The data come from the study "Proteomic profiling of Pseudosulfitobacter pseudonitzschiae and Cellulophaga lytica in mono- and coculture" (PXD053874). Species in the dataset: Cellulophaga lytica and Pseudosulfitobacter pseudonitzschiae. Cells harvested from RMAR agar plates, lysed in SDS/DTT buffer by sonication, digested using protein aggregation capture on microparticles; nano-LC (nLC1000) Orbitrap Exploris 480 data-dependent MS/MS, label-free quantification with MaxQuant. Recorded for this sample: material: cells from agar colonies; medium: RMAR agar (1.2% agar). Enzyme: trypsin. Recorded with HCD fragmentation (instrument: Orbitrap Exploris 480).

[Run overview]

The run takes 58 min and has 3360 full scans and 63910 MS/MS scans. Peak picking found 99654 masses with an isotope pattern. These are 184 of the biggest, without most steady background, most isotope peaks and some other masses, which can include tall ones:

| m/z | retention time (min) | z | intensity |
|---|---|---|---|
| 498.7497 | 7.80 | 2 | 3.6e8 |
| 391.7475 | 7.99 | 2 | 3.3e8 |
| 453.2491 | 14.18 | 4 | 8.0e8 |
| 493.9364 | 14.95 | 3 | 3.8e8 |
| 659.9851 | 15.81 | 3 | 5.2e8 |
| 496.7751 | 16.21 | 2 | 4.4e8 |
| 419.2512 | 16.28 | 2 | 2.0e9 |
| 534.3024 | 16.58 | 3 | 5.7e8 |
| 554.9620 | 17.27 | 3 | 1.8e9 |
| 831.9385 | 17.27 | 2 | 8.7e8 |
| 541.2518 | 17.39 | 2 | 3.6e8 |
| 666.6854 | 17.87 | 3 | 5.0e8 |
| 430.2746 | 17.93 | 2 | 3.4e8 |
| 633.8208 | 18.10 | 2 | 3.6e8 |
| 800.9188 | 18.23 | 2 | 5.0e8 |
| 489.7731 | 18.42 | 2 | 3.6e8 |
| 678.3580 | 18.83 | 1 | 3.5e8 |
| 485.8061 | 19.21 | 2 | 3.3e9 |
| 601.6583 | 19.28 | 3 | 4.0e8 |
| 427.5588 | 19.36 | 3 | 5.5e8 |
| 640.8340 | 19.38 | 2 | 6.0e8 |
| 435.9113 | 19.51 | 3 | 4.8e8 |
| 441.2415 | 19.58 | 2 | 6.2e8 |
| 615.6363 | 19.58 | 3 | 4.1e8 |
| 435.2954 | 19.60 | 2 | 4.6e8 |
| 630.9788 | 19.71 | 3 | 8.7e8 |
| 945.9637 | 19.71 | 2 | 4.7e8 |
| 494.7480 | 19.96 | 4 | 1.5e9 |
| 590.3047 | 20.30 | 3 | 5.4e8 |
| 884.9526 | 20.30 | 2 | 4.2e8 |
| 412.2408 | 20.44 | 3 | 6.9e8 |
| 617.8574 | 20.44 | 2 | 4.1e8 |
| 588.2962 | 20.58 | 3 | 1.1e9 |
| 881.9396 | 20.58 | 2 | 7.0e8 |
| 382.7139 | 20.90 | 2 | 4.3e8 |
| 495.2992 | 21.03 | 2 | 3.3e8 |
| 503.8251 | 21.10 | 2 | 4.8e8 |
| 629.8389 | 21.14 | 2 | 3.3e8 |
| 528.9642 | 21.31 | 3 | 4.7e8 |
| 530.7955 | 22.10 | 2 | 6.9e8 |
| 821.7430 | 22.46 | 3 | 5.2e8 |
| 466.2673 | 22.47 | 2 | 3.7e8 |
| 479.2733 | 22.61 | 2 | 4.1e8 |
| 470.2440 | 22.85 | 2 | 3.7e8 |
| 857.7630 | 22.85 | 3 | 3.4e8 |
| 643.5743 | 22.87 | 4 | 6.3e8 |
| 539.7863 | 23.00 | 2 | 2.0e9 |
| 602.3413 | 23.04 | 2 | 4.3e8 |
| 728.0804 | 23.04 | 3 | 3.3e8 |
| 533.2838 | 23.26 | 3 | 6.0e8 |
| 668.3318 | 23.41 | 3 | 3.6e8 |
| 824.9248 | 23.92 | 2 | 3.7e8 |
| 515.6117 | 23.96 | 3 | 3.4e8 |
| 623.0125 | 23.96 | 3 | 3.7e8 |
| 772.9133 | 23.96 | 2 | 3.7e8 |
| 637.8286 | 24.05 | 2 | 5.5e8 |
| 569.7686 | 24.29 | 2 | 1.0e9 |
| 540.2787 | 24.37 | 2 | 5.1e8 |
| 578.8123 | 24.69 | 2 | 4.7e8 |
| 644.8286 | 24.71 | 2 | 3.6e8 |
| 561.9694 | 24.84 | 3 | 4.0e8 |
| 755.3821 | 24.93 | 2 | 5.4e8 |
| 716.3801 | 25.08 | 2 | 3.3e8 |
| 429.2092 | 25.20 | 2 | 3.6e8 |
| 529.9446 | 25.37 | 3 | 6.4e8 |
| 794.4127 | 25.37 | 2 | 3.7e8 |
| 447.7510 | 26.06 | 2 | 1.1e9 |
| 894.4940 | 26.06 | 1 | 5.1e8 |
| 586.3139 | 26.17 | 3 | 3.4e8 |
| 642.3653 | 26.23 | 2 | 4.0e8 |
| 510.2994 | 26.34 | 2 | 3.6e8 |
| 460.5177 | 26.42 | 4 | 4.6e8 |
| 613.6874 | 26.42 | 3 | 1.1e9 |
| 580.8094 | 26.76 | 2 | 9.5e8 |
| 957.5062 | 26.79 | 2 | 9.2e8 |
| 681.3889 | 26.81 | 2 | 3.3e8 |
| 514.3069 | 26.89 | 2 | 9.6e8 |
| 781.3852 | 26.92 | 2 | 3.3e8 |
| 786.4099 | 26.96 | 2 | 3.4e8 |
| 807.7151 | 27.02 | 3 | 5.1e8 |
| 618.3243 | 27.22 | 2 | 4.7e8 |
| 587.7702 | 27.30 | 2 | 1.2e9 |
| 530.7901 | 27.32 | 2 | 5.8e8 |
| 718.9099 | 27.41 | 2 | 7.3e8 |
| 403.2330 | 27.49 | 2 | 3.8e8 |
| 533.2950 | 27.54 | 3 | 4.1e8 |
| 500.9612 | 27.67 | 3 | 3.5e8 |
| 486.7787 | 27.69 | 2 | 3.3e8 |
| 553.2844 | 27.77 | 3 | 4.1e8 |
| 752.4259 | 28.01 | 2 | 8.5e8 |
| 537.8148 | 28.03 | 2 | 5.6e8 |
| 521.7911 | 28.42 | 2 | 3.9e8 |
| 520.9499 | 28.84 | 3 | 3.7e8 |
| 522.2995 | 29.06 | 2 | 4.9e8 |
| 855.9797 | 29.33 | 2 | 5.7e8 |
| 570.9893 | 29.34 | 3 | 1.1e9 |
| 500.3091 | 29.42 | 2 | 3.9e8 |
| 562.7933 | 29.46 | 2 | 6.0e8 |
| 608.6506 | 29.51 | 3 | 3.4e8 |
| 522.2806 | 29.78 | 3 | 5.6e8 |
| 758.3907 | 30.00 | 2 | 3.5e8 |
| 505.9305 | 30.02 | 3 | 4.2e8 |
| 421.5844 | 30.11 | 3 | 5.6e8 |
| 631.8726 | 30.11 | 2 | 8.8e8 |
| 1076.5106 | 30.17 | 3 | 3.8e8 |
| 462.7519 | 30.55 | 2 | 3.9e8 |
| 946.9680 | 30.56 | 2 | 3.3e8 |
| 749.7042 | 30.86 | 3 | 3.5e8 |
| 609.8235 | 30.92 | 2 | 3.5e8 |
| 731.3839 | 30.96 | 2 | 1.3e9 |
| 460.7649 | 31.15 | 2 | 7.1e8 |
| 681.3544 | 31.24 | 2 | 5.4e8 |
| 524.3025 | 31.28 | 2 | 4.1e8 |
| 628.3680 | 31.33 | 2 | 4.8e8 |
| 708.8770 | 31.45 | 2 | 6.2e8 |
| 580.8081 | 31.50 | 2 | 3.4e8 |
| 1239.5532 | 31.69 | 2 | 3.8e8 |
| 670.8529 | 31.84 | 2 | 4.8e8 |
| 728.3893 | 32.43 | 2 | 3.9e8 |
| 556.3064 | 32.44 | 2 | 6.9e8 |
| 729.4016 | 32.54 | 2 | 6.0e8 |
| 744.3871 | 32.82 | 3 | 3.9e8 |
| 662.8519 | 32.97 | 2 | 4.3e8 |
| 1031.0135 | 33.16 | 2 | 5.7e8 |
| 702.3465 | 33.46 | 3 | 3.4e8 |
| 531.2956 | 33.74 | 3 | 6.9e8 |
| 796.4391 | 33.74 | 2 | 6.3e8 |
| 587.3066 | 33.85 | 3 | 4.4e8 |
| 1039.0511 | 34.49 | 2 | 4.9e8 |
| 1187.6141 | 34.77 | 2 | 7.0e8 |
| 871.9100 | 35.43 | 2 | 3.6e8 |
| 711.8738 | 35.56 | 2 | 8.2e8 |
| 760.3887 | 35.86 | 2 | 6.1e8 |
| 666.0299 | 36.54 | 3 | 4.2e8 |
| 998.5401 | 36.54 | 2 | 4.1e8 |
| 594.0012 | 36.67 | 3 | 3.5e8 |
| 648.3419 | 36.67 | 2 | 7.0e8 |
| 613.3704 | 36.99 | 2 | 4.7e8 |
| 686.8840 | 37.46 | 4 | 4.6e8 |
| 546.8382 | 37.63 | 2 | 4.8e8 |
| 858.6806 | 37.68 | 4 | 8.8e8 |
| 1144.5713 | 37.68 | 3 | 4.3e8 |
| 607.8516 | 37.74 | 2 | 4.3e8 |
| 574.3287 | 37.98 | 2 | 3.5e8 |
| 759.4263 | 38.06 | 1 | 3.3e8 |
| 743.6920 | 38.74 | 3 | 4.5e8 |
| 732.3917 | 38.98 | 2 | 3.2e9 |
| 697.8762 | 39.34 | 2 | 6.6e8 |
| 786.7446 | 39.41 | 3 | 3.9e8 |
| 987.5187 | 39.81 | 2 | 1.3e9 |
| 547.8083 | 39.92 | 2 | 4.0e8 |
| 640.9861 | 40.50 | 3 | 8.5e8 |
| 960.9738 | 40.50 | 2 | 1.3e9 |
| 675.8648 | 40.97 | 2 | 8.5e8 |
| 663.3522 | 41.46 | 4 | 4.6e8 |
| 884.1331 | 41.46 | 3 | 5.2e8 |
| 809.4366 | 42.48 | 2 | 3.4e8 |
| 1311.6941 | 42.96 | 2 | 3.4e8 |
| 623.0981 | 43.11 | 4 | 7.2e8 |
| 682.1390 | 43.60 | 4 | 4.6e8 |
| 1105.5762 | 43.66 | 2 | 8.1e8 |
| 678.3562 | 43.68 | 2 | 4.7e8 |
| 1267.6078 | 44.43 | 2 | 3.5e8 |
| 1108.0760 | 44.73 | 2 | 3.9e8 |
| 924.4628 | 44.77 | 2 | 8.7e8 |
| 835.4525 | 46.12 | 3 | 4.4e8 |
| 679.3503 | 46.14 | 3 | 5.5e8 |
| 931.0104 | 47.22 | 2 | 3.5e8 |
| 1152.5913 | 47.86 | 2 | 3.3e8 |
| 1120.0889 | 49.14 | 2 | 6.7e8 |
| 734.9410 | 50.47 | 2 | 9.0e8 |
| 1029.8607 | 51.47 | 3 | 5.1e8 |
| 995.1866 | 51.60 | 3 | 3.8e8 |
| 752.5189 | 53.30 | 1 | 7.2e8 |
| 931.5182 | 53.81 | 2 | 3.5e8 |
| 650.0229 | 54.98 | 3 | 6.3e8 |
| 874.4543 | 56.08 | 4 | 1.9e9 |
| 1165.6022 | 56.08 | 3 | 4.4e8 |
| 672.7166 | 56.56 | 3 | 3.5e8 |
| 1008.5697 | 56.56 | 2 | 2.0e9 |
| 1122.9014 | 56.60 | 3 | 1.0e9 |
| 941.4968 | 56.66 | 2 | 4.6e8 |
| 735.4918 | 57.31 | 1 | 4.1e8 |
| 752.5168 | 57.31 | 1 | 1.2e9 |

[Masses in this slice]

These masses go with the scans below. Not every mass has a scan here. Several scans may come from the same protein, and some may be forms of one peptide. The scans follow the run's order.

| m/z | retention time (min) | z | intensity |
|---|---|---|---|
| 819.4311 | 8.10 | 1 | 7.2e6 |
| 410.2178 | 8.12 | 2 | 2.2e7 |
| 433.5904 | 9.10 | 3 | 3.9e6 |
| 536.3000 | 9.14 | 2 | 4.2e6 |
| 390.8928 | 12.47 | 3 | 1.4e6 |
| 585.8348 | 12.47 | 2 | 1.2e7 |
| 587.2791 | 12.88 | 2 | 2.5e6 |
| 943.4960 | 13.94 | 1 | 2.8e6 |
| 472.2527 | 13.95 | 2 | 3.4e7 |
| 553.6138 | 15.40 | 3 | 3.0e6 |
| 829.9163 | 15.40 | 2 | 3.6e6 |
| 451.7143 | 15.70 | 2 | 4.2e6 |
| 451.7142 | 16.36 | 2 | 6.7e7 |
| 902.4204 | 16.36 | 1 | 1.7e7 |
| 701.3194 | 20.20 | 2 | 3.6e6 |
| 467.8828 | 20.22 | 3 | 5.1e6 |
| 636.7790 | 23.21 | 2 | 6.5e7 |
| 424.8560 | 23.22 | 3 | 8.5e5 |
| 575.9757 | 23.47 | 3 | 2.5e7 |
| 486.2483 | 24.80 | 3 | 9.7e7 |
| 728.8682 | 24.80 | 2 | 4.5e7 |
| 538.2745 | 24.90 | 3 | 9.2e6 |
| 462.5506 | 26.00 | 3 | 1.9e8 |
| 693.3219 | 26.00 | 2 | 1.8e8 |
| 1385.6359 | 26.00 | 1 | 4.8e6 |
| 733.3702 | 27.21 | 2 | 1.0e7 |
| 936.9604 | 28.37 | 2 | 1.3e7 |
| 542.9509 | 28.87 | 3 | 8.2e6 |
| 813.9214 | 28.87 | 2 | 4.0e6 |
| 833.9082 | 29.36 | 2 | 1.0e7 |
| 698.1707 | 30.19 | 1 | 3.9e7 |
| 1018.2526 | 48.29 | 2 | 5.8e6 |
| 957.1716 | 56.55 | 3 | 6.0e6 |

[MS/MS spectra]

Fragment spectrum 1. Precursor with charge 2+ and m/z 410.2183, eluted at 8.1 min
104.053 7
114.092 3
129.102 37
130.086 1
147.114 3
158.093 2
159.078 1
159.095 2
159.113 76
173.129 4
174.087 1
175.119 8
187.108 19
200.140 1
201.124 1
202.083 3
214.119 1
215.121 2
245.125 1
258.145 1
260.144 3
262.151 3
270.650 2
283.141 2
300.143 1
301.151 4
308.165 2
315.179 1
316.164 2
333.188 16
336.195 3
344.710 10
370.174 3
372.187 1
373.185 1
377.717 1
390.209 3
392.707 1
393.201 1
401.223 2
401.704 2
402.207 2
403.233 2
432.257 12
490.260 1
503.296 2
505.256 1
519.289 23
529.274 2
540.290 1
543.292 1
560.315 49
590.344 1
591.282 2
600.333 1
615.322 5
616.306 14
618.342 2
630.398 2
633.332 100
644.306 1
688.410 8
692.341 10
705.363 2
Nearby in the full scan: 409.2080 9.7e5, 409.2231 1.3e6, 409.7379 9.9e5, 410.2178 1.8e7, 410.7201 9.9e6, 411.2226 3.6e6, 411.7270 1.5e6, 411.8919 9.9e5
Fragment annotation:
ion	m/z
y1-NH3	158.093
internal-AS	159.078
a2	159.113
internal-NS-CO	174.087
y1	175.119
b2	187.108
internal-NS	202.083
internal-VN	214.119
y2-NH3	245.125
internal-SVA	258.145
y2	262.151
b3-H2O	283.141
b3	301.151
y6-H2O 2+	308.165
y3-H2O	315.179
y3-NH3	316.164
y3	333.188
b4-H2O	370.174
internal-NSVA	372.187
precursor-NH3 2+	401.704
y4	432.257
y5	519.289
y6-H2O	615.322
y6-NH3	616.306
y6	633.332
Candidates:
#1 SVNSVASR (90%)
Source protein: Large ribosomal subunit protein bL20 (rplT, F0RHF5)
Likely co-fragmented peptide: MKGLSQR [z=2] - b2 260.144, y3 390.209, y4 503.296, y5 560.315, y6 688.410

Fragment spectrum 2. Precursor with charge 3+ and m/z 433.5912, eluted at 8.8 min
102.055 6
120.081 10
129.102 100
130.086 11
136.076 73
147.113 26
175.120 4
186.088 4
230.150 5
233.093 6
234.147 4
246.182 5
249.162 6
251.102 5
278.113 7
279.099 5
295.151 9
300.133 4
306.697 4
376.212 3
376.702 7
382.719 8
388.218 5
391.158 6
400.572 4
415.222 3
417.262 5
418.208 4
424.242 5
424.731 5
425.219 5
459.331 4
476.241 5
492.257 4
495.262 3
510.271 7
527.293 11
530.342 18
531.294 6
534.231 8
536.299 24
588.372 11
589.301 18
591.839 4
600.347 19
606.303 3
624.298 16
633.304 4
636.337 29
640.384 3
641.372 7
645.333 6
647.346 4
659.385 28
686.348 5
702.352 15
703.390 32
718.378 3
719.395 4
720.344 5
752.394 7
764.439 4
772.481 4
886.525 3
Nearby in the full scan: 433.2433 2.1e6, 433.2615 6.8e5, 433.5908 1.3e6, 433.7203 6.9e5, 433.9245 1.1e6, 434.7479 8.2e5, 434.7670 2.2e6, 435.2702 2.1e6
Fragment annotation:
ion	m/z
immonium E	102.055
y1-H2O	129.102
y1-NH3	130.086
y1	147.113
internal-ANN	300.133
b7-H2O 2+	376.212
b7-NH3 2+	376.702
y3	417.262
b5-NH3	510.271
b5	527.293
y4	530.342
y9 2+	536.299
y10-NH3 2+	591.839
y10 2+	600.347
b6	640.384
y5-H2O	641.372
y5	659.385
b7-NH3	752.394
y6	772.481
y7	886.525
Candidates:
#1 VKANNIELNRK (99%)
Source protein: Large ribosomal subunit protein bL20 (rplT, F0RHF5)

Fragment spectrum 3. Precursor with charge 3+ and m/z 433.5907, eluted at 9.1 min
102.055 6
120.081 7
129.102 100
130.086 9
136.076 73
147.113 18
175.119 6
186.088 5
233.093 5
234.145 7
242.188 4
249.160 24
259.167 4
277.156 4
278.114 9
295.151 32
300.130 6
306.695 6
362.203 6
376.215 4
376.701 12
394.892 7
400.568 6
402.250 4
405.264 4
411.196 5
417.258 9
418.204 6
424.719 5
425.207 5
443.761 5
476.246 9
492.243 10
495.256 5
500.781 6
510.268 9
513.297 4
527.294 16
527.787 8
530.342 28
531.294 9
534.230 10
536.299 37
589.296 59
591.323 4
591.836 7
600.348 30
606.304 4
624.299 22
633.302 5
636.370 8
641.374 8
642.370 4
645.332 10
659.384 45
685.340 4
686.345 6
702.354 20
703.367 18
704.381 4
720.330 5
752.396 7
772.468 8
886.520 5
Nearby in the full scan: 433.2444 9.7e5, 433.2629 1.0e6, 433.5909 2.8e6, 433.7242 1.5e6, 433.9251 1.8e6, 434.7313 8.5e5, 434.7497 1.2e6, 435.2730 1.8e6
The same precursor as scan 2 and at about the same time. The peaks in common include that scan's y1, y3, y4, y5, y6, y7, y9 2+ and y10 2+.
Fragment annotation:
ion	m/z
immonium E	102.055
y1-H2O	129.102
y1-NH3	130.086
y1	147.113
internal-ANN	300.130
b7-NH3 2+	376.701
y10 3+	400.568
y3	417.258
y7 2+	443.761
y8 2+	500.781
b5-NH3	510.268
b5	527.294
y9-NH3 2+	527.787
y4	530.342
y9 2+	536.299
y10-NH3 2+	591.836
y10 2+	600.348
y5-H2O	641.374
y5	659.384
b7-NH3	752.396
y6	772.468
y7	886.520
Candidates:
#1 VKANNIELNRK (99%)
Source protein: Large ribosomal subunit protein bL20 (rplT, F0RHF5)
Likely co-fragmented peptide: YNINGASK [z=2] - y2 234.145, b2 278.114, y4 362.203, y5 476.246, b6 633.302, b7 720.330

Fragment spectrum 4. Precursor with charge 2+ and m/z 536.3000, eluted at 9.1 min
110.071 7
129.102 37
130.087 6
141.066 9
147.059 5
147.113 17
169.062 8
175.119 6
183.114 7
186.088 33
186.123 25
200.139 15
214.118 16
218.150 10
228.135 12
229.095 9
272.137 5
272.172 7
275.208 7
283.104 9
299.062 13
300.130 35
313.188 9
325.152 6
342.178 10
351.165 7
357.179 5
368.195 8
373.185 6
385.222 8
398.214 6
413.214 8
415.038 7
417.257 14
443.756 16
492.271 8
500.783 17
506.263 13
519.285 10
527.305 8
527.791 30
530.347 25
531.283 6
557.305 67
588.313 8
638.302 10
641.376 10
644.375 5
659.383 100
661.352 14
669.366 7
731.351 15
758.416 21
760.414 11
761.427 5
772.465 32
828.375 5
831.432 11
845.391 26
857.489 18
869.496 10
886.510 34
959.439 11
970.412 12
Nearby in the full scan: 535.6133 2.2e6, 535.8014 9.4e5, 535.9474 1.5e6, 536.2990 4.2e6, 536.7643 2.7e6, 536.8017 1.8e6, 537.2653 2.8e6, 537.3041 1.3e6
Compared with scan 3, the neutral mass is about 227.16 Da lighter. Shared peaks include that scan's y1, y3, y4, y5, y6, y7, y7 2+ and y8 2+. Shifted by that mass: that scan's b5 to 300.130 (b3 here).
Fragment annotation:
ion	m/z
y1-H2O	129.102
y1-NH3	130.087
y1	147.113
b2-NH3	169.062
b2	186.088
internal-NI-CO	200.139
internal-NI	228.135
internal-NN	229.095
a3	272.137
b3-NH3	283.104
b3	300.130
internal-NNI	342.178
internal-NIE	357.179
a4	385.222
b4	413.214
y3	417.257
y7 2+	443.756
y8-NH3 2+	492.271
y8 2+	500.783
precursor-NH3 2+	527.791
y4	530.347
y5-H2O	641.376
y5	659.383
y6	772.465
y7-NH3	869.496
y7	886.510
Candidates:
#1 ANNIELNRK (99%)
Source protein: Large ribosomal subunit protein bL20 (rplT, F0RHF5)

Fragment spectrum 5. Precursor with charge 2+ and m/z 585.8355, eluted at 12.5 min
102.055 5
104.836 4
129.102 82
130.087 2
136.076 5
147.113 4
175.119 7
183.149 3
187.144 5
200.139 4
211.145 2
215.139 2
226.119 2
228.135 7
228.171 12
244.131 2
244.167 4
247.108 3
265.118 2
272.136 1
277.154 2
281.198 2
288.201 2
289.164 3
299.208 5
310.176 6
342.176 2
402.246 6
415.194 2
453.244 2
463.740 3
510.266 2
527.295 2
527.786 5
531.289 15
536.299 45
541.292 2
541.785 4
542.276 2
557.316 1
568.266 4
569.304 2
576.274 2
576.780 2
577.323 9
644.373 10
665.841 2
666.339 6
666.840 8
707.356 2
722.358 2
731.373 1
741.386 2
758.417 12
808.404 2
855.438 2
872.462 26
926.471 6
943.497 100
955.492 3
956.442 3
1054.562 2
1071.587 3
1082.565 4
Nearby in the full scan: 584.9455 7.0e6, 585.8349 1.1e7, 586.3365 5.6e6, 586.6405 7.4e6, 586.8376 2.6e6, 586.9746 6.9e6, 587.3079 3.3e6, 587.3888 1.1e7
Against scan 3, the neutral mass is about 128.09 Da lighter. The peaks in common include scan 3's b5. Moved by the same mass: scan 3's y3 to 289.164 (y2 here), y4 to 402.246 (y3 here), y5 to 531.289 (y4 here), y6 to 644.373 (y5 here), y7 to 758.417 (y6 here).
Fragment annotation:
ion	m/z
immonium E	102.055
y1	175.119
internal-KA	200.139
b2-NH3	211.145
internal-NI	228.135
b2	228.171
y2-NH3	272.136
b3-H2O	281.198
y2	289.164
b3	299.208
internal-NNI	342.176
y3	402.246
y8-NH3 2+	463.740
b5-NH3	510.266
b5	527.295
y9-NH3 2+	527.786
y4	531.289
y9 2+	536.299
precursor-NH3 2+	577.323
y5	644.373
y6-NH3	741.386
y6	758.417
y7-NH3	855.438
y7	872.462
y8-NH3	926.471
y8	943.497
y9-NH3	1054.562
y9	1071.587
Candidates:
#1 VKANNIELNR (99%)
Source protein: Large ribosomal subunit protein bL20 (rplT, F0RHF5)

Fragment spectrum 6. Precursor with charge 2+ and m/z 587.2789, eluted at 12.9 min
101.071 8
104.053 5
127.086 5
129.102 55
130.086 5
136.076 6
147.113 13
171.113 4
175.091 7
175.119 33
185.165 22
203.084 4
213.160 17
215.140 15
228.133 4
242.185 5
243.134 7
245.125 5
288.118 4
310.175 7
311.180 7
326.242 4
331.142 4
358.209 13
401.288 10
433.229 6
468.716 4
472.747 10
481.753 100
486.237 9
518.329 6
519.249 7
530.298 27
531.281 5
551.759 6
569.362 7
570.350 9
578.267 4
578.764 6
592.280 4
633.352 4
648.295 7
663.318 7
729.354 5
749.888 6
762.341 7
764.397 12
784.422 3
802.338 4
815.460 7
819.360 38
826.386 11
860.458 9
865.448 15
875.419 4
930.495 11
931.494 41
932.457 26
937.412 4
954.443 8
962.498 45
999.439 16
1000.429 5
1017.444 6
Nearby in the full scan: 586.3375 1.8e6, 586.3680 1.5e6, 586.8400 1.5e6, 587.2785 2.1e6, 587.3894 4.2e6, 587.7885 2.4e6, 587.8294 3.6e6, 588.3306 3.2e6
Fragment annotation:
ion	m/z
immonium Q	101.071
immonium M	104.053
immonium Y	136.076
a2	175.091
y1	175.119
b2	203.084
b3	331.142
y7 2+	486.237
y8 2+	551.759
precursor-H2O 2+	578.267
precursor-NH3 2+	578.764
y4-NH3	592.280
y5-NH3	663.318
y6-NH3	826.386
y7-NH3	954.443
b8	999.439
Candidates:
#1 AMQYAYRDR (60%)
Source protein: Large ribosomal subunit protein bL20 (rplT, F0RHF5), if the peptide is right
Likely co-fragmented peptide: IVPTMDKGVSK [z=2] - y1 147.113, b2 213.160, y5 518.329, y6 633.352, y7 764.397, y8 865.448, y9 962.498

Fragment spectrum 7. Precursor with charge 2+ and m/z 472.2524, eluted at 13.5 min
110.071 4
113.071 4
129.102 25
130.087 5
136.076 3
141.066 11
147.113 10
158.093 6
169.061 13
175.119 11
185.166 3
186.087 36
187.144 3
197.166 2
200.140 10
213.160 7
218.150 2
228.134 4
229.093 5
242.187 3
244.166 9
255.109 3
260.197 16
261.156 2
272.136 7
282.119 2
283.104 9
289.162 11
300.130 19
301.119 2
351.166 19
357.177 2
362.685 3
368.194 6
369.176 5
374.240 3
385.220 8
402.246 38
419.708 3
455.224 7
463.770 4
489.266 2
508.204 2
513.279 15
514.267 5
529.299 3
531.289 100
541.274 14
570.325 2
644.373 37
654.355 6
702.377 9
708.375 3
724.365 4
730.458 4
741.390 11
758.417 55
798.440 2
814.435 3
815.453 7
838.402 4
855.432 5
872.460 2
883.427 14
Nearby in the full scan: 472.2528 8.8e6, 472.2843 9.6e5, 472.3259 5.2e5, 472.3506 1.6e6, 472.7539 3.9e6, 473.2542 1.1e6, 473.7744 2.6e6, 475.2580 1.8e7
Compared with scan 4, this peptide measures about 128.10 Da lighter. Recurring here: scan 4's b2 and b3. Shifted by that mass: scan 4's y3 to 289.162 (y2 here), y4 to 402.246 (y3 here), y5 to 531.289 (y4 here), y6 to 644.373 (y5 here), y7 to 758.417 (y6 here).
Fragment annotation:
ion	m/z
a2	158.093
b2-NH3	169.061
y1	175.119
b2	186.087
internal-NI-CO	200.140
internal-NI	228.134
internal-NN	229.093
a3	272.136
b3-H2O	282.119
b3-NH3	283.104
y2	289.162
b3	300.130
internal-NIE	357.177
y3-NH3	385.220
y3	402.246
y4-H2O	513.279
y4-NH3	514.267
y4	531.289
y5	644.373
y6-NH3	741.390
y6	758.417
y7-NH3	855.432
y7	872.460
Candidates:
#1 ANNIELNR (99%)
Source protein: Large ribosomal subunit protein bL20 (rplT, F0RHF5)

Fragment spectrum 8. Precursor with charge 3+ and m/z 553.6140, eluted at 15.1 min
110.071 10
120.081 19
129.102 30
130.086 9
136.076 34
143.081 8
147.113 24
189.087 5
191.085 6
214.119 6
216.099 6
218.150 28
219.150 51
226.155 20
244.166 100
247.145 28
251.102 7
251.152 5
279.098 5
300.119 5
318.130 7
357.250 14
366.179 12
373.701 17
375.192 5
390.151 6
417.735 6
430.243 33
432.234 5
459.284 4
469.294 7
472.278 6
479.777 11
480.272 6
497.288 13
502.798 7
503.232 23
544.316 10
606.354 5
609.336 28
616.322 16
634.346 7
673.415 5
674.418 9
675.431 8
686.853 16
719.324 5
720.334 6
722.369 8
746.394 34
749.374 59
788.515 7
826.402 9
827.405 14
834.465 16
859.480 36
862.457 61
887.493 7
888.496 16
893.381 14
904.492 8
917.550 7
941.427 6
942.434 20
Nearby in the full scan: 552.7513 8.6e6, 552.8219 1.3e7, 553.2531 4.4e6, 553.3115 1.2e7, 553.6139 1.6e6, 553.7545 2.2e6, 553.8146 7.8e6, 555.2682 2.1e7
Fragment annotation:
ion	m/z
y1-H2O	129.102
y1-NH3	130.086
y1	147.113
b2	216.099
y2	218.150
b4-H2O	366.179
y12 2+	686.853
y13 2+	722.369
Candidates:
#1 NTAPDNIDKEEITAK (90%)
Source protein: (P)ppGpp synthetase I, SpoT/RelA (Celly_0277, F0RH74)

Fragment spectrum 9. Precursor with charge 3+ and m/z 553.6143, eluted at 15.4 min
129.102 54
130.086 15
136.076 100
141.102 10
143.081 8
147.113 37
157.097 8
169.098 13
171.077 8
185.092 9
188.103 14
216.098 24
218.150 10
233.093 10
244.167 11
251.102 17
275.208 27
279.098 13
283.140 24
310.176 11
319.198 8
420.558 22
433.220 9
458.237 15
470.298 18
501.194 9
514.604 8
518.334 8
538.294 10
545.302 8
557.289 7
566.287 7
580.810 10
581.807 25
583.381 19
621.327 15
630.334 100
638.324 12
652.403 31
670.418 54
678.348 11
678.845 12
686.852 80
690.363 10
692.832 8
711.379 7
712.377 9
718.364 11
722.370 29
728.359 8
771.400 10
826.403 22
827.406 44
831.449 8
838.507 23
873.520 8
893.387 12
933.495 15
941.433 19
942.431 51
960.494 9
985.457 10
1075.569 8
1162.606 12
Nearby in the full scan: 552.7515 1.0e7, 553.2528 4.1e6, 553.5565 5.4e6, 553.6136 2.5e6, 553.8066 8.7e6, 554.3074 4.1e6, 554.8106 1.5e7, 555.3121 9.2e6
Same precursor as scan 8 and at about the same time. The peaks in common include scan 8's b2, y1, y2, y12 2+ and y13 2+.
Fragment annotation:
ion	m/z
y1-H2O	129.102
y1-NH3	130.086
y1	147.113
a2	188.103
b2	216.098
y2	218.150
y3	319.198
y8-H2O 2+	458.237
y10 2+	580.810
y11 2+	638.324
y12 2+	686.852
y6	690.363
y13 2+	722.370
y8	933.495
Candidates:
#1 NTAPDNIDKEEITAK (99%)
Source protein: (P)ppGpp synthetase I, SpoT/RelA (Celly_0277, F0RH74)

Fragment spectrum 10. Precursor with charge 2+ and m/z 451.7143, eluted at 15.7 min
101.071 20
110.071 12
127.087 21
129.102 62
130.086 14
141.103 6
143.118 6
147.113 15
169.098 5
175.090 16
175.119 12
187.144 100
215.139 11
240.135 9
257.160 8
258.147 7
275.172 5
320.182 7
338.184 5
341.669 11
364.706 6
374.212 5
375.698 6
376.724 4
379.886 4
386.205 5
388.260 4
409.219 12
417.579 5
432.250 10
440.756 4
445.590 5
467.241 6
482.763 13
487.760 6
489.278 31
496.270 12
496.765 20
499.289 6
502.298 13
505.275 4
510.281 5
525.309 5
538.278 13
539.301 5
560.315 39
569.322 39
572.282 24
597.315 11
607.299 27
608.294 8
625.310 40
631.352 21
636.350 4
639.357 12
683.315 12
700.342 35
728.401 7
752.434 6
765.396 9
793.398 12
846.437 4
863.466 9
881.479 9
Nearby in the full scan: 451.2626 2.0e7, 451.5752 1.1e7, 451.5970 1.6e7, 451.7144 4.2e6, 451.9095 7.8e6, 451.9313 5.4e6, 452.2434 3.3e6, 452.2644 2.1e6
Fragment annotation:
ion	m/z
immonium Q	101.071
a2	175.090
y1	175.119
y2	338.184
y3	409.219
y4	572.282
y5-NH3	683.315
y5	700.342
Candidates:
#1 AMQYAYR (90%)
Source protein: Large ribosomal subunit protein bL20 (rplT, F0RHF5)
Likely co-fragmented peptide: RFYASPAAGSAVR [z=3] - b3 467.241, y5 489.278, b4 538.278, y6 560.315, b5 625.310, y7 631.352, y8 728.401, b7 793.398

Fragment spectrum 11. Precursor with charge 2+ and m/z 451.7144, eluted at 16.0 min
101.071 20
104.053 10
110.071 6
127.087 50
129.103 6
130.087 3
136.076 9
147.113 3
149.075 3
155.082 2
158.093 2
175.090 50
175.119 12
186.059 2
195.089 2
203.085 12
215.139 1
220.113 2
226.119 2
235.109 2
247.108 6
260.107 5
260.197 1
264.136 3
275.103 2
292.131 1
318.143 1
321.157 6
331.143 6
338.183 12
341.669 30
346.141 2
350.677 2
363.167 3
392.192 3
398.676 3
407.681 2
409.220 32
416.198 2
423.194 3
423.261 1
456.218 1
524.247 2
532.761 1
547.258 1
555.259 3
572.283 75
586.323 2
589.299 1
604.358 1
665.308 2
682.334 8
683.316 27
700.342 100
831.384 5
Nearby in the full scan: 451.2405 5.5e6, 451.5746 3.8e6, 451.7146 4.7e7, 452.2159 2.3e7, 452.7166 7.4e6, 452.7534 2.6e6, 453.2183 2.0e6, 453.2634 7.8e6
Same precursor as scan 10 and at about the same time. Recurring here: that scan's y1, y2, y3, y4 and y5.
Fragment annotation:
ion	m/z
immonium Q	101.071
immonium M	104.053
immonium Y	136.076
y1-NH3	158.093
a2	175.090
y1	175.119
b2	203.085
internal-YA	235.109
internal-MQ	260.107
internal-QY-CO	264.136
internal-QY	292.131
y2-NH3	321.157
b3	331.143
y2	338.183
y5 2+	350.677
internal-QYA	363.167
y3-NH3	392.192
y6-NH3 2+	407.681
y3	409.220
y6 2+	416.198
y4-NH3	555.259
y4	572.283
y5-NH3	683.316
y5	700.342
y6	831.384
Candidates:
#1 AMQYAYR (99%)
Source protein: Large ribosomal subunit protein bL20 (rplT, F0RHF5)

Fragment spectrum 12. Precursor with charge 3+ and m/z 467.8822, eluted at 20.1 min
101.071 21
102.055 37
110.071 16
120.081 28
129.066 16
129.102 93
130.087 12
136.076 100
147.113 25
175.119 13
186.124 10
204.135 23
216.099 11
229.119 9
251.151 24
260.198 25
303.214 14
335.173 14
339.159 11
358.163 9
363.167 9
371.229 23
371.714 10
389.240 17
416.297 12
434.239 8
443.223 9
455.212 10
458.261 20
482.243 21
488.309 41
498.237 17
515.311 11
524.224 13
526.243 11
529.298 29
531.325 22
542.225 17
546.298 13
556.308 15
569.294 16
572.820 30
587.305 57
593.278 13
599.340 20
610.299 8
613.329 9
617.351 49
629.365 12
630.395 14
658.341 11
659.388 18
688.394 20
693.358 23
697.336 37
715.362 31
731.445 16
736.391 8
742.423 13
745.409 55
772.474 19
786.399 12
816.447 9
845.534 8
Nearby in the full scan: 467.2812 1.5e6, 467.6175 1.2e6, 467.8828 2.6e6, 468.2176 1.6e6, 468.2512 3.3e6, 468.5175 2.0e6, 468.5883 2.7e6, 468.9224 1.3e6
Fragment annotation:
ion	m/z
immonium Q	101.071
immonium H	110.071
immonium F	120.081
y1-H2O	129.102
y1-NH3	130.087
immonium Y	136.076
y1	147.113
y2-H2O	186.124
y2	204.135
b2	251.151
y3	335.173
internal-SQF	363.167
b4	455.212
y4	482.243
b5-H2O	524.224
y5-NH3	593.278
y5	610.299
y6	697.336
Candidates:
#1 LHGM[Oxidation]SYSQFMGK (99%)
Source protein: Large ribosomal subunit protein bL20 (rplT, F0RHF5)
Likely co-fragmented peptide: KSLEEAGAEVELK [z=3] - y2 260.198, y3 389.240, b4 458.261, y4 488.309, b5 587.305, y5 617.351, b6 658.341, b7 715.362, y7 745.409, b8 786.399, y8 816.447

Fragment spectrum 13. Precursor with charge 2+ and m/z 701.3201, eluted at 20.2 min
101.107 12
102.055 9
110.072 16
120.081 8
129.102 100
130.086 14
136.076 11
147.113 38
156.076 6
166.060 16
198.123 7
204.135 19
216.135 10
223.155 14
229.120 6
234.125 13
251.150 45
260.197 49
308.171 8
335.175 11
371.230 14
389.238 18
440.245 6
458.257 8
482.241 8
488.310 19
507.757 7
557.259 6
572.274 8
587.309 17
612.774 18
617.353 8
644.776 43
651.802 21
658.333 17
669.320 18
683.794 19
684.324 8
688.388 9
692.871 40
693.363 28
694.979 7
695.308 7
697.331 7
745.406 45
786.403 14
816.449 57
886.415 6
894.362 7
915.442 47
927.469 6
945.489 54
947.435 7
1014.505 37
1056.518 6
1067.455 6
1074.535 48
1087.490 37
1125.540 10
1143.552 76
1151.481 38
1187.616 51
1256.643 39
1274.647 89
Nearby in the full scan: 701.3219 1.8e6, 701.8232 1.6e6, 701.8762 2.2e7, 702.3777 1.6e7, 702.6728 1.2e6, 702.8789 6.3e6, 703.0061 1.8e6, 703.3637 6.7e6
The same neutral mass as scan 12, in a different charge state and at about the same time. Recurring here: scan 12's b2, y1, y2, y3, y4 and y6.
Fragment annotation:
ion	m/z
immonium K	101.107
immonium H	110.072
immonium F	120.081
y1-H2O	129.102
y1-NH3	130.086
immonium Y	136.076
y1	147.113
y2	204.135
a2	223.155
b2	251.150
b3	308.171
y3	335.175
y4	482.241
y11-CH4SO 2+	612.774
y11 2+	644.776
precursor-CH4SO 2+	669.320
y6	697.331
y8	947.435
b9	1067.455
y10-CH4SO	1087.490
y10	1151.481
Candidates:
#1 LHGM[Oxidation]SYSQFMGK (99%)
Source protein: Large ribosomal subunit protein bL20 (rplT, F0RHF5)
Likely co-fragmented peptide: KSLEEAGAEVELK [z=2] - b2 216.135, y2 260.197, y3 389.238, b4 458.257, y4 488.310, y5 617.353, y6 688.388, y7 745.406, b8 786.403, y8 816.449, b9 915.442, y9 945.489, b10 1014.505, y10 1074.535, b11 1143.552, y11 1187.616, b12 1256.643, y12 1274.647

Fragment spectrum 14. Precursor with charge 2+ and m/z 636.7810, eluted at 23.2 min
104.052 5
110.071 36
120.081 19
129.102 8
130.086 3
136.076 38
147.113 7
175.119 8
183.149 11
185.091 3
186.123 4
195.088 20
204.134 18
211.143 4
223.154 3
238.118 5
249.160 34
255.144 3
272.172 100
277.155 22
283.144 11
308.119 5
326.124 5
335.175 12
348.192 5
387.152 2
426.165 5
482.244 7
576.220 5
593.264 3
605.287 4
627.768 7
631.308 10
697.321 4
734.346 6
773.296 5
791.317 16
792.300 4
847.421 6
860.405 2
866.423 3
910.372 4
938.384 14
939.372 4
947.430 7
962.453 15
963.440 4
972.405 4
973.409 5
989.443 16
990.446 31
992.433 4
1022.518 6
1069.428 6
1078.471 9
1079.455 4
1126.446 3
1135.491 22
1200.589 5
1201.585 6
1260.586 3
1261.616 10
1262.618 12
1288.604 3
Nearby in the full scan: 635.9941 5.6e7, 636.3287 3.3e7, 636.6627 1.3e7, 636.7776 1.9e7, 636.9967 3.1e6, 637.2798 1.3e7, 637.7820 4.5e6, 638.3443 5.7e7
Relative to scan 12, the neutral mass is about 129.08 Da lighter. Recurring here: scan 12's y1, y2, y3 and y4.
Fragment annotation:
ion	m/z
immonium M	104.052
immonium H	110.071
immonium F	120.081
y1-H2O	129.102
y1-NH3	130.086
immonium Y	136.076
y1	147.113
y2-H2O	186.123
b2	195.088
y2	204.134
b3-H2O	308.119
y3	335.175
b7-H2O 2+	387.152
y4	482.244
b5	576.220
precursor-H2O 2+	627.768
b7	791.317
y7	860.405
b8	938.384
y8	947.430
b9	1069.428
y9	1078.471
b10	1126.446
y10	1135.491
Candidates:
#1 HGMSYSQFMGK (99%)
Source protein: Large ribosomal subunit protein bL20 (rplT, F0RHF5)

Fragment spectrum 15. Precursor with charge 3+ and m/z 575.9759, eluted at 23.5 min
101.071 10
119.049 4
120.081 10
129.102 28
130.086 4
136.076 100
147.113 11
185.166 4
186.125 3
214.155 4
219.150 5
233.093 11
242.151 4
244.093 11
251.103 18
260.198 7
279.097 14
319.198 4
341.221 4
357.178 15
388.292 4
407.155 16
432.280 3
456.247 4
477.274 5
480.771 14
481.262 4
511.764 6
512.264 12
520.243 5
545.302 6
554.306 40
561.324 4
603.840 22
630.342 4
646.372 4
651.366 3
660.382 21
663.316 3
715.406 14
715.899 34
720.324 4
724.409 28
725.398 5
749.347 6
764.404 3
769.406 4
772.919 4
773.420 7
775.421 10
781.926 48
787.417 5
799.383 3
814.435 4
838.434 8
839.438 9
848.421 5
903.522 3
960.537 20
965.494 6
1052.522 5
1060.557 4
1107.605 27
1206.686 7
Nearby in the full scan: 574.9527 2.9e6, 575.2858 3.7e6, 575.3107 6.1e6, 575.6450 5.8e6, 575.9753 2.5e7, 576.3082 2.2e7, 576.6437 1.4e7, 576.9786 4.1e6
Fragment annotation:
ion	m/z
immonium Q	101.071
immonium F	120.081
y1-H2O	129.102
y1-NH3	130.086
immonium Y	136.076
y1	147.113
internal-GK	186.125
internal-QL-CO	214.155
internal-QL	242.151
internal-DQ	244.093
a2	251.103
y2	260.198
b2	279.097
internal-QLV	341.221
internal-DQL	357.178
y3	388.292
b3	407.155
internal-DQLV	456.247
y8 2+	480.771
b4	520.243
y9-H2O 2+	545.302
y9 2+	554.306
y10 2+	603.840
y5	646.372
y11 2+	660.382
y12-H2O 2+	715.406
y12-NH3 2+	715.899
y12 2+	724.409
b6-NH3	749.347
y13-H2O 2+	772.919
y13-NH3 2+	773.420
y6	775.421
y13 2+	781.926
y7	903.522
y8	960.537
y9	1107.605
y10	1206.686
Candidates:
#1 YDQLVFGKEEEKLK (99%)
Source protein: (P)ppGpp synthetase I, SpoT/RelA (Celly_0277, F0RH74)
Likely co-fragmented peptide: LKTDVETVNYEITAK [z=3] - y3 319.198, y4 432.280, y5 561.324, b7 787.417, y7 838.434

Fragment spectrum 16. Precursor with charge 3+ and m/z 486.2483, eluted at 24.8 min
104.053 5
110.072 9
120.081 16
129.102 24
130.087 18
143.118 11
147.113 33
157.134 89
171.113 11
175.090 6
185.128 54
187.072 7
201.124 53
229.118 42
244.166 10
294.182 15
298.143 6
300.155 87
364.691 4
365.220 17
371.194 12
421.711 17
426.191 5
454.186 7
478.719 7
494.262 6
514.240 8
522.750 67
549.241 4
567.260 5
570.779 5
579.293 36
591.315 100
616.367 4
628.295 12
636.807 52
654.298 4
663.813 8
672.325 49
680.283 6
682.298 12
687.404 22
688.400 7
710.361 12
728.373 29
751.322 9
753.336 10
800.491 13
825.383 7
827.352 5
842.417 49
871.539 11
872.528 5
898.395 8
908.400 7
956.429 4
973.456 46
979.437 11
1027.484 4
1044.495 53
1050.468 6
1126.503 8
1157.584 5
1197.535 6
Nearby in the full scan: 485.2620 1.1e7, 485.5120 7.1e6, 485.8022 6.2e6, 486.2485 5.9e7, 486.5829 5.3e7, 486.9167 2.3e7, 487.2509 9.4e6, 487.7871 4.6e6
Fragment annotation:
ion	m/z
immonium M	104.053
immonium H	110.072
immonium F	120.081
y1-H2O	129.102
y1-NH3	130.087
y1	147.113
a2	157.134
b2	185.128
internal-AD	187.072
internal-DL-CO	201.124
internal-DL	229.118
y2	294.182
internal-PEA	298.143
b3	300.155
y6 2+	364.691
y3	365.220
internal-ADLA	371.194
y7 2+	421.711
internal-AMNH	454.186
y8-NH3 2+	478.719
y4	494.262
y9-NH3 2+	514.240
y9 2+	522.750
y10-NH3 2+	570.779
y10 2+	579.293
y5	591.315
y11-NH3 2+	628.295
y11 2+	636.807
y12-NH3 2+	663.813
y12 2+	672.325
y6-H2O	710.361
y6	728.373
y7-NH3	825.383
y7	842.417
y8-NH3	956.429
y8	973.456
y9	1044.495
y10	1157.584
Candidates:
#1 LADLAMNHPEAFK (99%)
Source protein: Large ribosomal subunit protein bL20 (rplT, F0RHF5)

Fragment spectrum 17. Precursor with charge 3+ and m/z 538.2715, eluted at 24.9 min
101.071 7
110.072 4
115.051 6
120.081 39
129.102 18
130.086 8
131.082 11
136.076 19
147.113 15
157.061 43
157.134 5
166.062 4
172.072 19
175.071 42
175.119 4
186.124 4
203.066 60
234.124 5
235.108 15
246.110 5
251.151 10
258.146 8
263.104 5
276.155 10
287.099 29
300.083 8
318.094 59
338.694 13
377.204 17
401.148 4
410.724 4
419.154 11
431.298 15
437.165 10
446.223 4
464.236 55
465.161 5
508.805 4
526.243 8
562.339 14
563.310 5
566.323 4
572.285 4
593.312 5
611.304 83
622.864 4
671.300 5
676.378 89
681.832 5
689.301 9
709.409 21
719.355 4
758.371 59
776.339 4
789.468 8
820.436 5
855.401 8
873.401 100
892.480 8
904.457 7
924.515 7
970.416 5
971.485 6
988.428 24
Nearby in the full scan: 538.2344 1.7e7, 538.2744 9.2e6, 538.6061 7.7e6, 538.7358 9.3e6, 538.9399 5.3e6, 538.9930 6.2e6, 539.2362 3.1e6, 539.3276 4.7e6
Fragment annotation:
ion	m/z
immonium Q	101.071
immonium H	110.072
immonium F	120.081
y1-H2O	129.102
y1-NH3	130.086
immonium Y	136.076
y1	147.113
b2	251.151
y7-NH3 2+	410.724
y4	431.298
b5	526.243
y5	562.339
b6-H2O	671.300
y12 2+	681.832
b6	689.301
y6	709.409
b7	776.339
y7-NH3	820.436
Candidates:
#1 LHGMSYSQFMGKVK (99%)
Source protein: Large ribosomal subunit protein bL20 (rplT, F0RHF5)
Likely co-fragmented peptide: SDDFFSTEK [z=2] - b2 203.066, y2 276.155, b3 318.094, y3 377.204, y4 464.236, b4 465.161, y5 611.304, y6 758.371, y7 873.401, y8 988.428

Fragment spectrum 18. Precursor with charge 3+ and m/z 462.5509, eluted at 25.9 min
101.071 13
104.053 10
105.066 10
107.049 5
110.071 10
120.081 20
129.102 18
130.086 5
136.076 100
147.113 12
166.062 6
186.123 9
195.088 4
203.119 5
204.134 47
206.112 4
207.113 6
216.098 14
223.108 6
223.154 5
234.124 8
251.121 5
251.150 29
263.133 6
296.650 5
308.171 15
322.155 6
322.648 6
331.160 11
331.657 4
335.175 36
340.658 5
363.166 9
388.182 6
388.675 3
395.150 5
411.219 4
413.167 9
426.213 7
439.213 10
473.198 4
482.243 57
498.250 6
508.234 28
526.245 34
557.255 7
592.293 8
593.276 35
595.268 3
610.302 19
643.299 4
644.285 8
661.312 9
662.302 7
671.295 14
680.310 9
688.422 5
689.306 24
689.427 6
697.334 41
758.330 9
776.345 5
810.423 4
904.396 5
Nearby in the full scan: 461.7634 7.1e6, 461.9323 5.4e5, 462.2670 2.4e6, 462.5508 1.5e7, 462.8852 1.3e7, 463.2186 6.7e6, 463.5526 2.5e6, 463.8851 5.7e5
Against scan 12, this peptide measures about 15.99 Da lighter. Recurring here: that scan's b2, y1, y2, y3, y4, y5 and y6. Moved by the same mass: that scan's b4 to 439.213.
Fragment annotation:
ion	m/z
immonium Q	101.071
immonium M	104.053
immonium H	110.071
immonium F	120.081
y1-H2O	129.102
y1-NH3	130.086
immonium Y	136.076
y1	147.113
y2-H2O	186.123
internal-HG	195.088
y2	204.134
internal-SQ	216.098
a2	223.154
b2	251.150
b3	308.171
y3	335.175
y6-NH3 2+	340.658
internal-SQF	363.166
b7 2+	388.675
a4	411.219
b4	439.213
y4	482.243
a5	498.250
b5-H2O	508.234
b5	526.245
y5-NH3	593.276
y5	610.302
a6	661.312
b6-H2O	671.295
y6-NH3	680.310
b6	689.306
y6	697.334
b7-H2O	758.330
b7	776.345
b8	904.396
Candidates:
#1 LHGMSYSQFMGK (99%)
Source protein: Large ribosomal subunit protein bL20 (rplT, F0RHF5)

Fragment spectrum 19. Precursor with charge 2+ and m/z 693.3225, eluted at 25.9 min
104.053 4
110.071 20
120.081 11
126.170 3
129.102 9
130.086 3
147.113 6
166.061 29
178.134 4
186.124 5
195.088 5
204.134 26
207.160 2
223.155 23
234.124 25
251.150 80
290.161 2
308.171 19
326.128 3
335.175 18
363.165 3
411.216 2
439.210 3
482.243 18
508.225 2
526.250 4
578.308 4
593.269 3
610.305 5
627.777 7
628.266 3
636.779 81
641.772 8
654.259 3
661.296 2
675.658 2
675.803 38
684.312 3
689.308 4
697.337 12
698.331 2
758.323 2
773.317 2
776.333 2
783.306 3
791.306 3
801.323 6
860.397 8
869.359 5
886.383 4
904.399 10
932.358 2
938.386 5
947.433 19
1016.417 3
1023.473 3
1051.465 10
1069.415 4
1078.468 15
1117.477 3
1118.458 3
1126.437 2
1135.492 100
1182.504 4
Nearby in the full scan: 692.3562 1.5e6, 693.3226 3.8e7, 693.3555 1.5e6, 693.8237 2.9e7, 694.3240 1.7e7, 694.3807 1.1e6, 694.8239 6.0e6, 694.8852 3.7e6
Same neutral mass as scan 18, in a different charge state and at about the same time. Shared peaks include that scan's b7, b8, y1, y2, y3, y4, y5 and y6.
Fragment annotation:
ion	m/z
immonium M	104.053
immonium H	110.071
immonium F	120.081
y1-H2O	129.102
y1-NH3	130.086
y1	147.113
y2-H2O	186.124
internal-HG	195.088
y2	204.134
a2	223.155
b2	251.150
b3-H2O	290.161
b3	308.171
internal-HGM	326.128
y3	335.175
internal-SQF	363.165
a4	411.216
b4	439.210
y4	482.243
b5	526.250
y5-NH3	593.269
y5	610.305
y11-H2O 2+	627.777
y11-NH3 2+	628.266
y11 2+	636.779
precursor-H2O 2+	684.312
b6	689.308
y6	697.337
b7-H2O	758.323
b7	776.333
y7	860.397
b8-H2O	886.383
b8	904.399
y8	947.433
a9	1023.473
b9	1051.465
y9	1078.468
y10-H2O	1117.477
y10-NH3	1118.458
y10	1135.492
b10	1182.504
Candidates:
#1 LHGMSYSQFMGK (99%)
Source protein: Large ribosomal subunit protein bL20 (rplT, F0RHF5)

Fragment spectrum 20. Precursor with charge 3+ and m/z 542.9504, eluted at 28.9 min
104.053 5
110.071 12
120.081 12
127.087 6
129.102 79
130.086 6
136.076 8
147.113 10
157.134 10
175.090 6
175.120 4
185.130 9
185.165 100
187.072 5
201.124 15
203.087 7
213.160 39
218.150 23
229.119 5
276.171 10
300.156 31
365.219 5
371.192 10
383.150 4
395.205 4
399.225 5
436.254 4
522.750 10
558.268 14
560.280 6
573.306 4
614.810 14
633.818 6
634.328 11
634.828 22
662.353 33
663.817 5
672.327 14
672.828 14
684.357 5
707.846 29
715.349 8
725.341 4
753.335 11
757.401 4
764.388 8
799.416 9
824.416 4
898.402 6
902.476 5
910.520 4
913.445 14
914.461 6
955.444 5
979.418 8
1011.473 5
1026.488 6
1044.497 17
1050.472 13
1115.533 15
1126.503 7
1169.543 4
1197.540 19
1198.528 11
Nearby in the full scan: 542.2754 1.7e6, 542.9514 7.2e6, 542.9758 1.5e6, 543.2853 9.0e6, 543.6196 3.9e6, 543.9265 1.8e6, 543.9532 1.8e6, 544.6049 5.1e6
Fragment annotation:
ion	m/z
immonium M	104.053
immonium H	110.071
immonium F	120.081
internal-LA-CO	157.134
internal-AM-CO	175.090
internal-LA	185.130
a2	185.165
internal-AD	187.072
y2-NH3	201.124
internal-AM	203.087
b2	213.160
y2	218.150
internal-DL	229.119
internal-FK	276.171
internal-LAD	300.156
y3	365.219
internal-ADLA	371.192
internal-MNH	383.150
b4	399.225
y4	436.254
y9 2+	522.750
y10 2+	558.268
internal-PEAFK	573.306
y11 2+	614.810
y6	662.353
y12-NH3 2+	663.817
y12 2+	672.327
y12 2+ M+1	672.828
y13 2+	707.846
y14 2+	764.388
y7	799.416
y8	913.445
y9-H2O	1026.488
y9	1044.497
y10	1115.533
Candidates:
#1 VLADLAMNHPEAFKA (99%)
Source protein: Large ribosomal subunit protein bL20 (rplT, F0RHF5)

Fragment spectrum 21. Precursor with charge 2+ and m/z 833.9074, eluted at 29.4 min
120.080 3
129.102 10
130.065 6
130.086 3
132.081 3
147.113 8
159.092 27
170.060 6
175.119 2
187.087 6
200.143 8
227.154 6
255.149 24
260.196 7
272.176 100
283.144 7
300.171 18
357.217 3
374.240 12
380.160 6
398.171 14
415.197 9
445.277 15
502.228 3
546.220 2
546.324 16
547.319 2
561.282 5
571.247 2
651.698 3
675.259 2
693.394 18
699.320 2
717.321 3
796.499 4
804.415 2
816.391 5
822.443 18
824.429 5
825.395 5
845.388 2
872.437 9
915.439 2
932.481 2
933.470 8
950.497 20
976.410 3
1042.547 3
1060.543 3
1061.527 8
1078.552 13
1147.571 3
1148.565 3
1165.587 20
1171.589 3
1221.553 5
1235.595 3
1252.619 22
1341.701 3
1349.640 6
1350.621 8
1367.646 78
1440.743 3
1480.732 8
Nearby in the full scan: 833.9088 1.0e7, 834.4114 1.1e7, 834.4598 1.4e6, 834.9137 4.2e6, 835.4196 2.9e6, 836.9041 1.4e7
Fragment annotation:
ion	m/z
immonium F	120.080
y1-H2O	129.102
y1-NH3	130.086
y1	147.113
immonium W	159.092
y2	260.196
a2	272.176
b2	300.171
y3-NH3	357.217
y3	374.240
b3	415.197
y4	445.277
b4	502.228
y5	546.324
b5-H2O	571.247
y6	693.394
b6	717.321
y7	822.443
precursor-NH3 2+	825.395
b7	845.388
y8-H2O	932.481
y8-NH3	933.470
y8	950.497
y9-H2O	1060.543
y9-NH3	1061.527
y9	1078.552
y10-H2O	1147.571
y10-NH3	1148.565
y10	1165.587
y11-NH3	1235.595
y11	1252.619
y12-H2O	1349.640
y12-NH3	1350.621
y12	1367.646
y13	1480.732
Candidates:
#1 WIDSSQQEFTANIK (99%)
Source protein: (P)ppGpp synthetase I, SpoT/RelA (Celly_0277, F0RH74)

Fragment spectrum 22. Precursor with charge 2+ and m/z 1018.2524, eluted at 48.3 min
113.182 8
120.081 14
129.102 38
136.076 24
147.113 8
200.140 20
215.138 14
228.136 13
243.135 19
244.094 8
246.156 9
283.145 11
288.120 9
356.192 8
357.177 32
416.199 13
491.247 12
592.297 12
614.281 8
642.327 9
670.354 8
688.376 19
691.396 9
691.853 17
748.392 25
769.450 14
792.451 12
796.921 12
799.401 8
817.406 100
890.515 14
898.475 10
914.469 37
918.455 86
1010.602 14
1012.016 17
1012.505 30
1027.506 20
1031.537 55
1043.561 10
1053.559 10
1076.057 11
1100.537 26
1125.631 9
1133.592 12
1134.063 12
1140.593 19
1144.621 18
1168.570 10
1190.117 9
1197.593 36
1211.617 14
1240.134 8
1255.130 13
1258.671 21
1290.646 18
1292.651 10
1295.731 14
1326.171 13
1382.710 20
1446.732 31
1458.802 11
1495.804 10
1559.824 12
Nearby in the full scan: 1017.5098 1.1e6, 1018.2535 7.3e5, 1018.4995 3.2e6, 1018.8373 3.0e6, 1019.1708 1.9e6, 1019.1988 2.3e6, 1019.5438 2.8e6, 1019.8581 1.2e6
Fragment annotation: none made
Candidates: unidentified

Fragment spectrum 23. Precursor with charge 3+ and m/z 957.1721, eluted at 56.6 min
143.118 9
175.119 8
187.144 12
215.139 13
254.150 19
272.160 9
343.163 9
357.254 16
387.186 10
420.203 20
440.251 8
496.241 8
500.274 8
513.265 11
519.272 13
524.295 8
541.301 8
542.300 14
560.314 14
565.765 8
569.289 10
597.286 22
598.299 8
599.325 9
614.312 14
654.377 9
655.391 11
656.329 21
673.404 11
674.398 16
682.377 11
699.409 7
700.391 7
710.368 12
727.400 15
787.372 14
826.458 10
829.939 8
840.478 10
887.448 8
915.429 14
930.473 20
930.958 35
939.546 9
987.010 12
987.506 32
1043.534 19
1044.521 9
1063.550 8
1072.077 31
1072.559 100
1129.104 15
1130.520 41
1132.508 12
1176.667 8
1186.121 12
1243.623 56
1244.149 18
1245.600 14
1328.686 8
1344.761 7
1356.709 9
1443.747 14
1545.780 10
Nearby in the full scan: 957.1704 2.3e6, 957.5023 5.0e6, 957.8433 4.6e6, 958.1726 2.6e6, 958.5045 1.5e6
Fragment annotation:
ion	m/z
y1	175.119
a2	187.144
b2	215.139
b3-H2O	254.150
b3	272.160
internal-IDN	343.163
internal-TGID	387.186
y3	420.203
b5	500.274
y4	519.272
y9 2+	565.765
b6-NH3	597.286
b6	614.312
y5	656.329
a7	699.409
b7-NH3	710.368
b7	727.400
y6	787.372
y7	915.429
y17 2+	987.010
y18 2+	1043.534
y19-NH3 2+	1063.550
y9	1130.520
Candidates:
#1 LTGIDNIGLISDLTSIISQQMHVNMR (99%)
Source protein: (P)ppGpp synthetase I, SpoT/RelA (Celly_0277, F0RH74)

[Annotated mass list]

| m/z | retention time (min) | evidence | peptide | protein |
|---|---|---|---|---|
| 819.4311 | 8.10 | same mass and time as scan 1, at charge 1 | SVNSVASR | rplT |
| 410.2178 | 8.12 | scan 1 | SVNSVASR | rplT |
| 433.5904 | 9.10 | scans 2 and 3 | VKANNIELNRK | rplT |
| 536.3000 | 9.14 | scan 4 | ANNIELNRK | rplT |
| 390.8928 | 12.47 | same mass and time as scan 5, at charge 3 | VKANNIELNR | rplT |
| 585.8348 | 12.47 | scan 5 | VKANNIELNR | rplT |
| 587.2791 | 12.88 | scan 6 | AMQYAYRDR (uncertain) | rplT, if the peptide is right |
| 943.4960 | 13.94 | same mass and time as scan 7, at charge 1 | ANNIELNR | rplT |
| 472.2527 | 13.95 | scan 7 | ANNIELNR | rplT |
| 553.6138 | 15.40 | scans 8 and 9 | NTAPDNIDKEEITAK | (P)ppGpp synthetase I, SpoT/RelA (F0RH74) |
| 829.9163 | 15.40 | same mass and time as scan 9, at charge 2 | NTAPDNIDKEEITAK | (P)ppGpp synthetase I, SpoT/RelA (F0RH74) |
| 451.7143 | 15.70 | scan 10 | AMQYAYR | rplT |
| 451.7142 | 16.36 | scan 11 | AMQYAYR | rplT |
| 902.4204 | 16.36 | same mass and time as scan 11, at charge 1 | AMQYAYR | rplT |
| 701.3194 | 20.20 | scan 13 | LHGM[Oxidation]SYSQFMGK | rplT |
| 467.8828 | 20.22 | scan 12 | LHGM[Oxidation]SYSQFMGK | rplT |
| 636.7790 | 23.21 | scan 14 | HGMSYSQFMGK | rplT |
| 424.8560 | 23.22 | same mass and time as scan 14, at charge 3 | HGMSYSQFMGK | rplT |
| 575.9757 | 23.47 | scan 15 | YDQLVFGKEEEKLK | (P)ppGpp synthetase I, SpoT/RelA (F0RH74) |
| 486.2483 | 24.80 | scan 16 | LADLAMNHPEAFK | rplT |
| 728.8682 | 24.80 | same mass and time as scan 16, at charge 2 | LADLAMNHPEAFK | rplT |
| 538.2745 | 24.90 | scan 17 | LHGMSYSQFMGKVK | rplT |
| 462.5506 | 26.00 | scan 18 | LHGMSYSQFMGK | rplT |
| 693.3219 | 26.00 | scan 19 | LHGMSYSQFMGK | rplT |
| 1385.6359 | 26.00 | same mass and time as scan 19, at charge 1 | LHGMSYSQFMGK | rplT |
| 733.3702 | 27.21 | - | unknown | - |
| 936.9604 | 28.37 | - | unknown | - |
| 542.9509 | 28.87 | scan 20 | VLADLAMNHPEAFKA | rplT |
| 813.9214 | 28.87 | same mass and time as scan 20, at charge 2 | VLADLAMNHPEAFKA | rplT |
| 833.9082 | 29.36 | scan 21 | WIDSSQQEFTANIK | (P)ppGpp synthetase I, SpoT/RelA (F0RH74) |
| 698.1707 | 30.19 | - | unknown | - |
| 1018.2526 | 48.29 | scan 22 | unknown | - |
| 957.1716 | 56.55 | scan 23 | LTGIDNIGLISDLTSIISQQMHVNMR | (P)ppGpp synthetase I, SpoT/RelA (F0RH74) |

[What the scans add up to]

- Scans 1, 2, 3, 4, 5, 7, 10, 11, 12, 13, 14, 16, 17, 18, 19 and 20: 11 peptides of Large ribosomal subunit protein bL20 (rplT, F0RHF5). These scans cover residues 4-11, 42-48 and 71-108 of its 114 residues. Scan 6 may belong here too.
- Scans 8, 9, 15, 21 and 23: 4 peptides of (P)ppGpp synthetase I, SpoT/RelA (Celly_0277, F0RH74). These scans cover residues 572-600 and 651-690 of its 734 residues.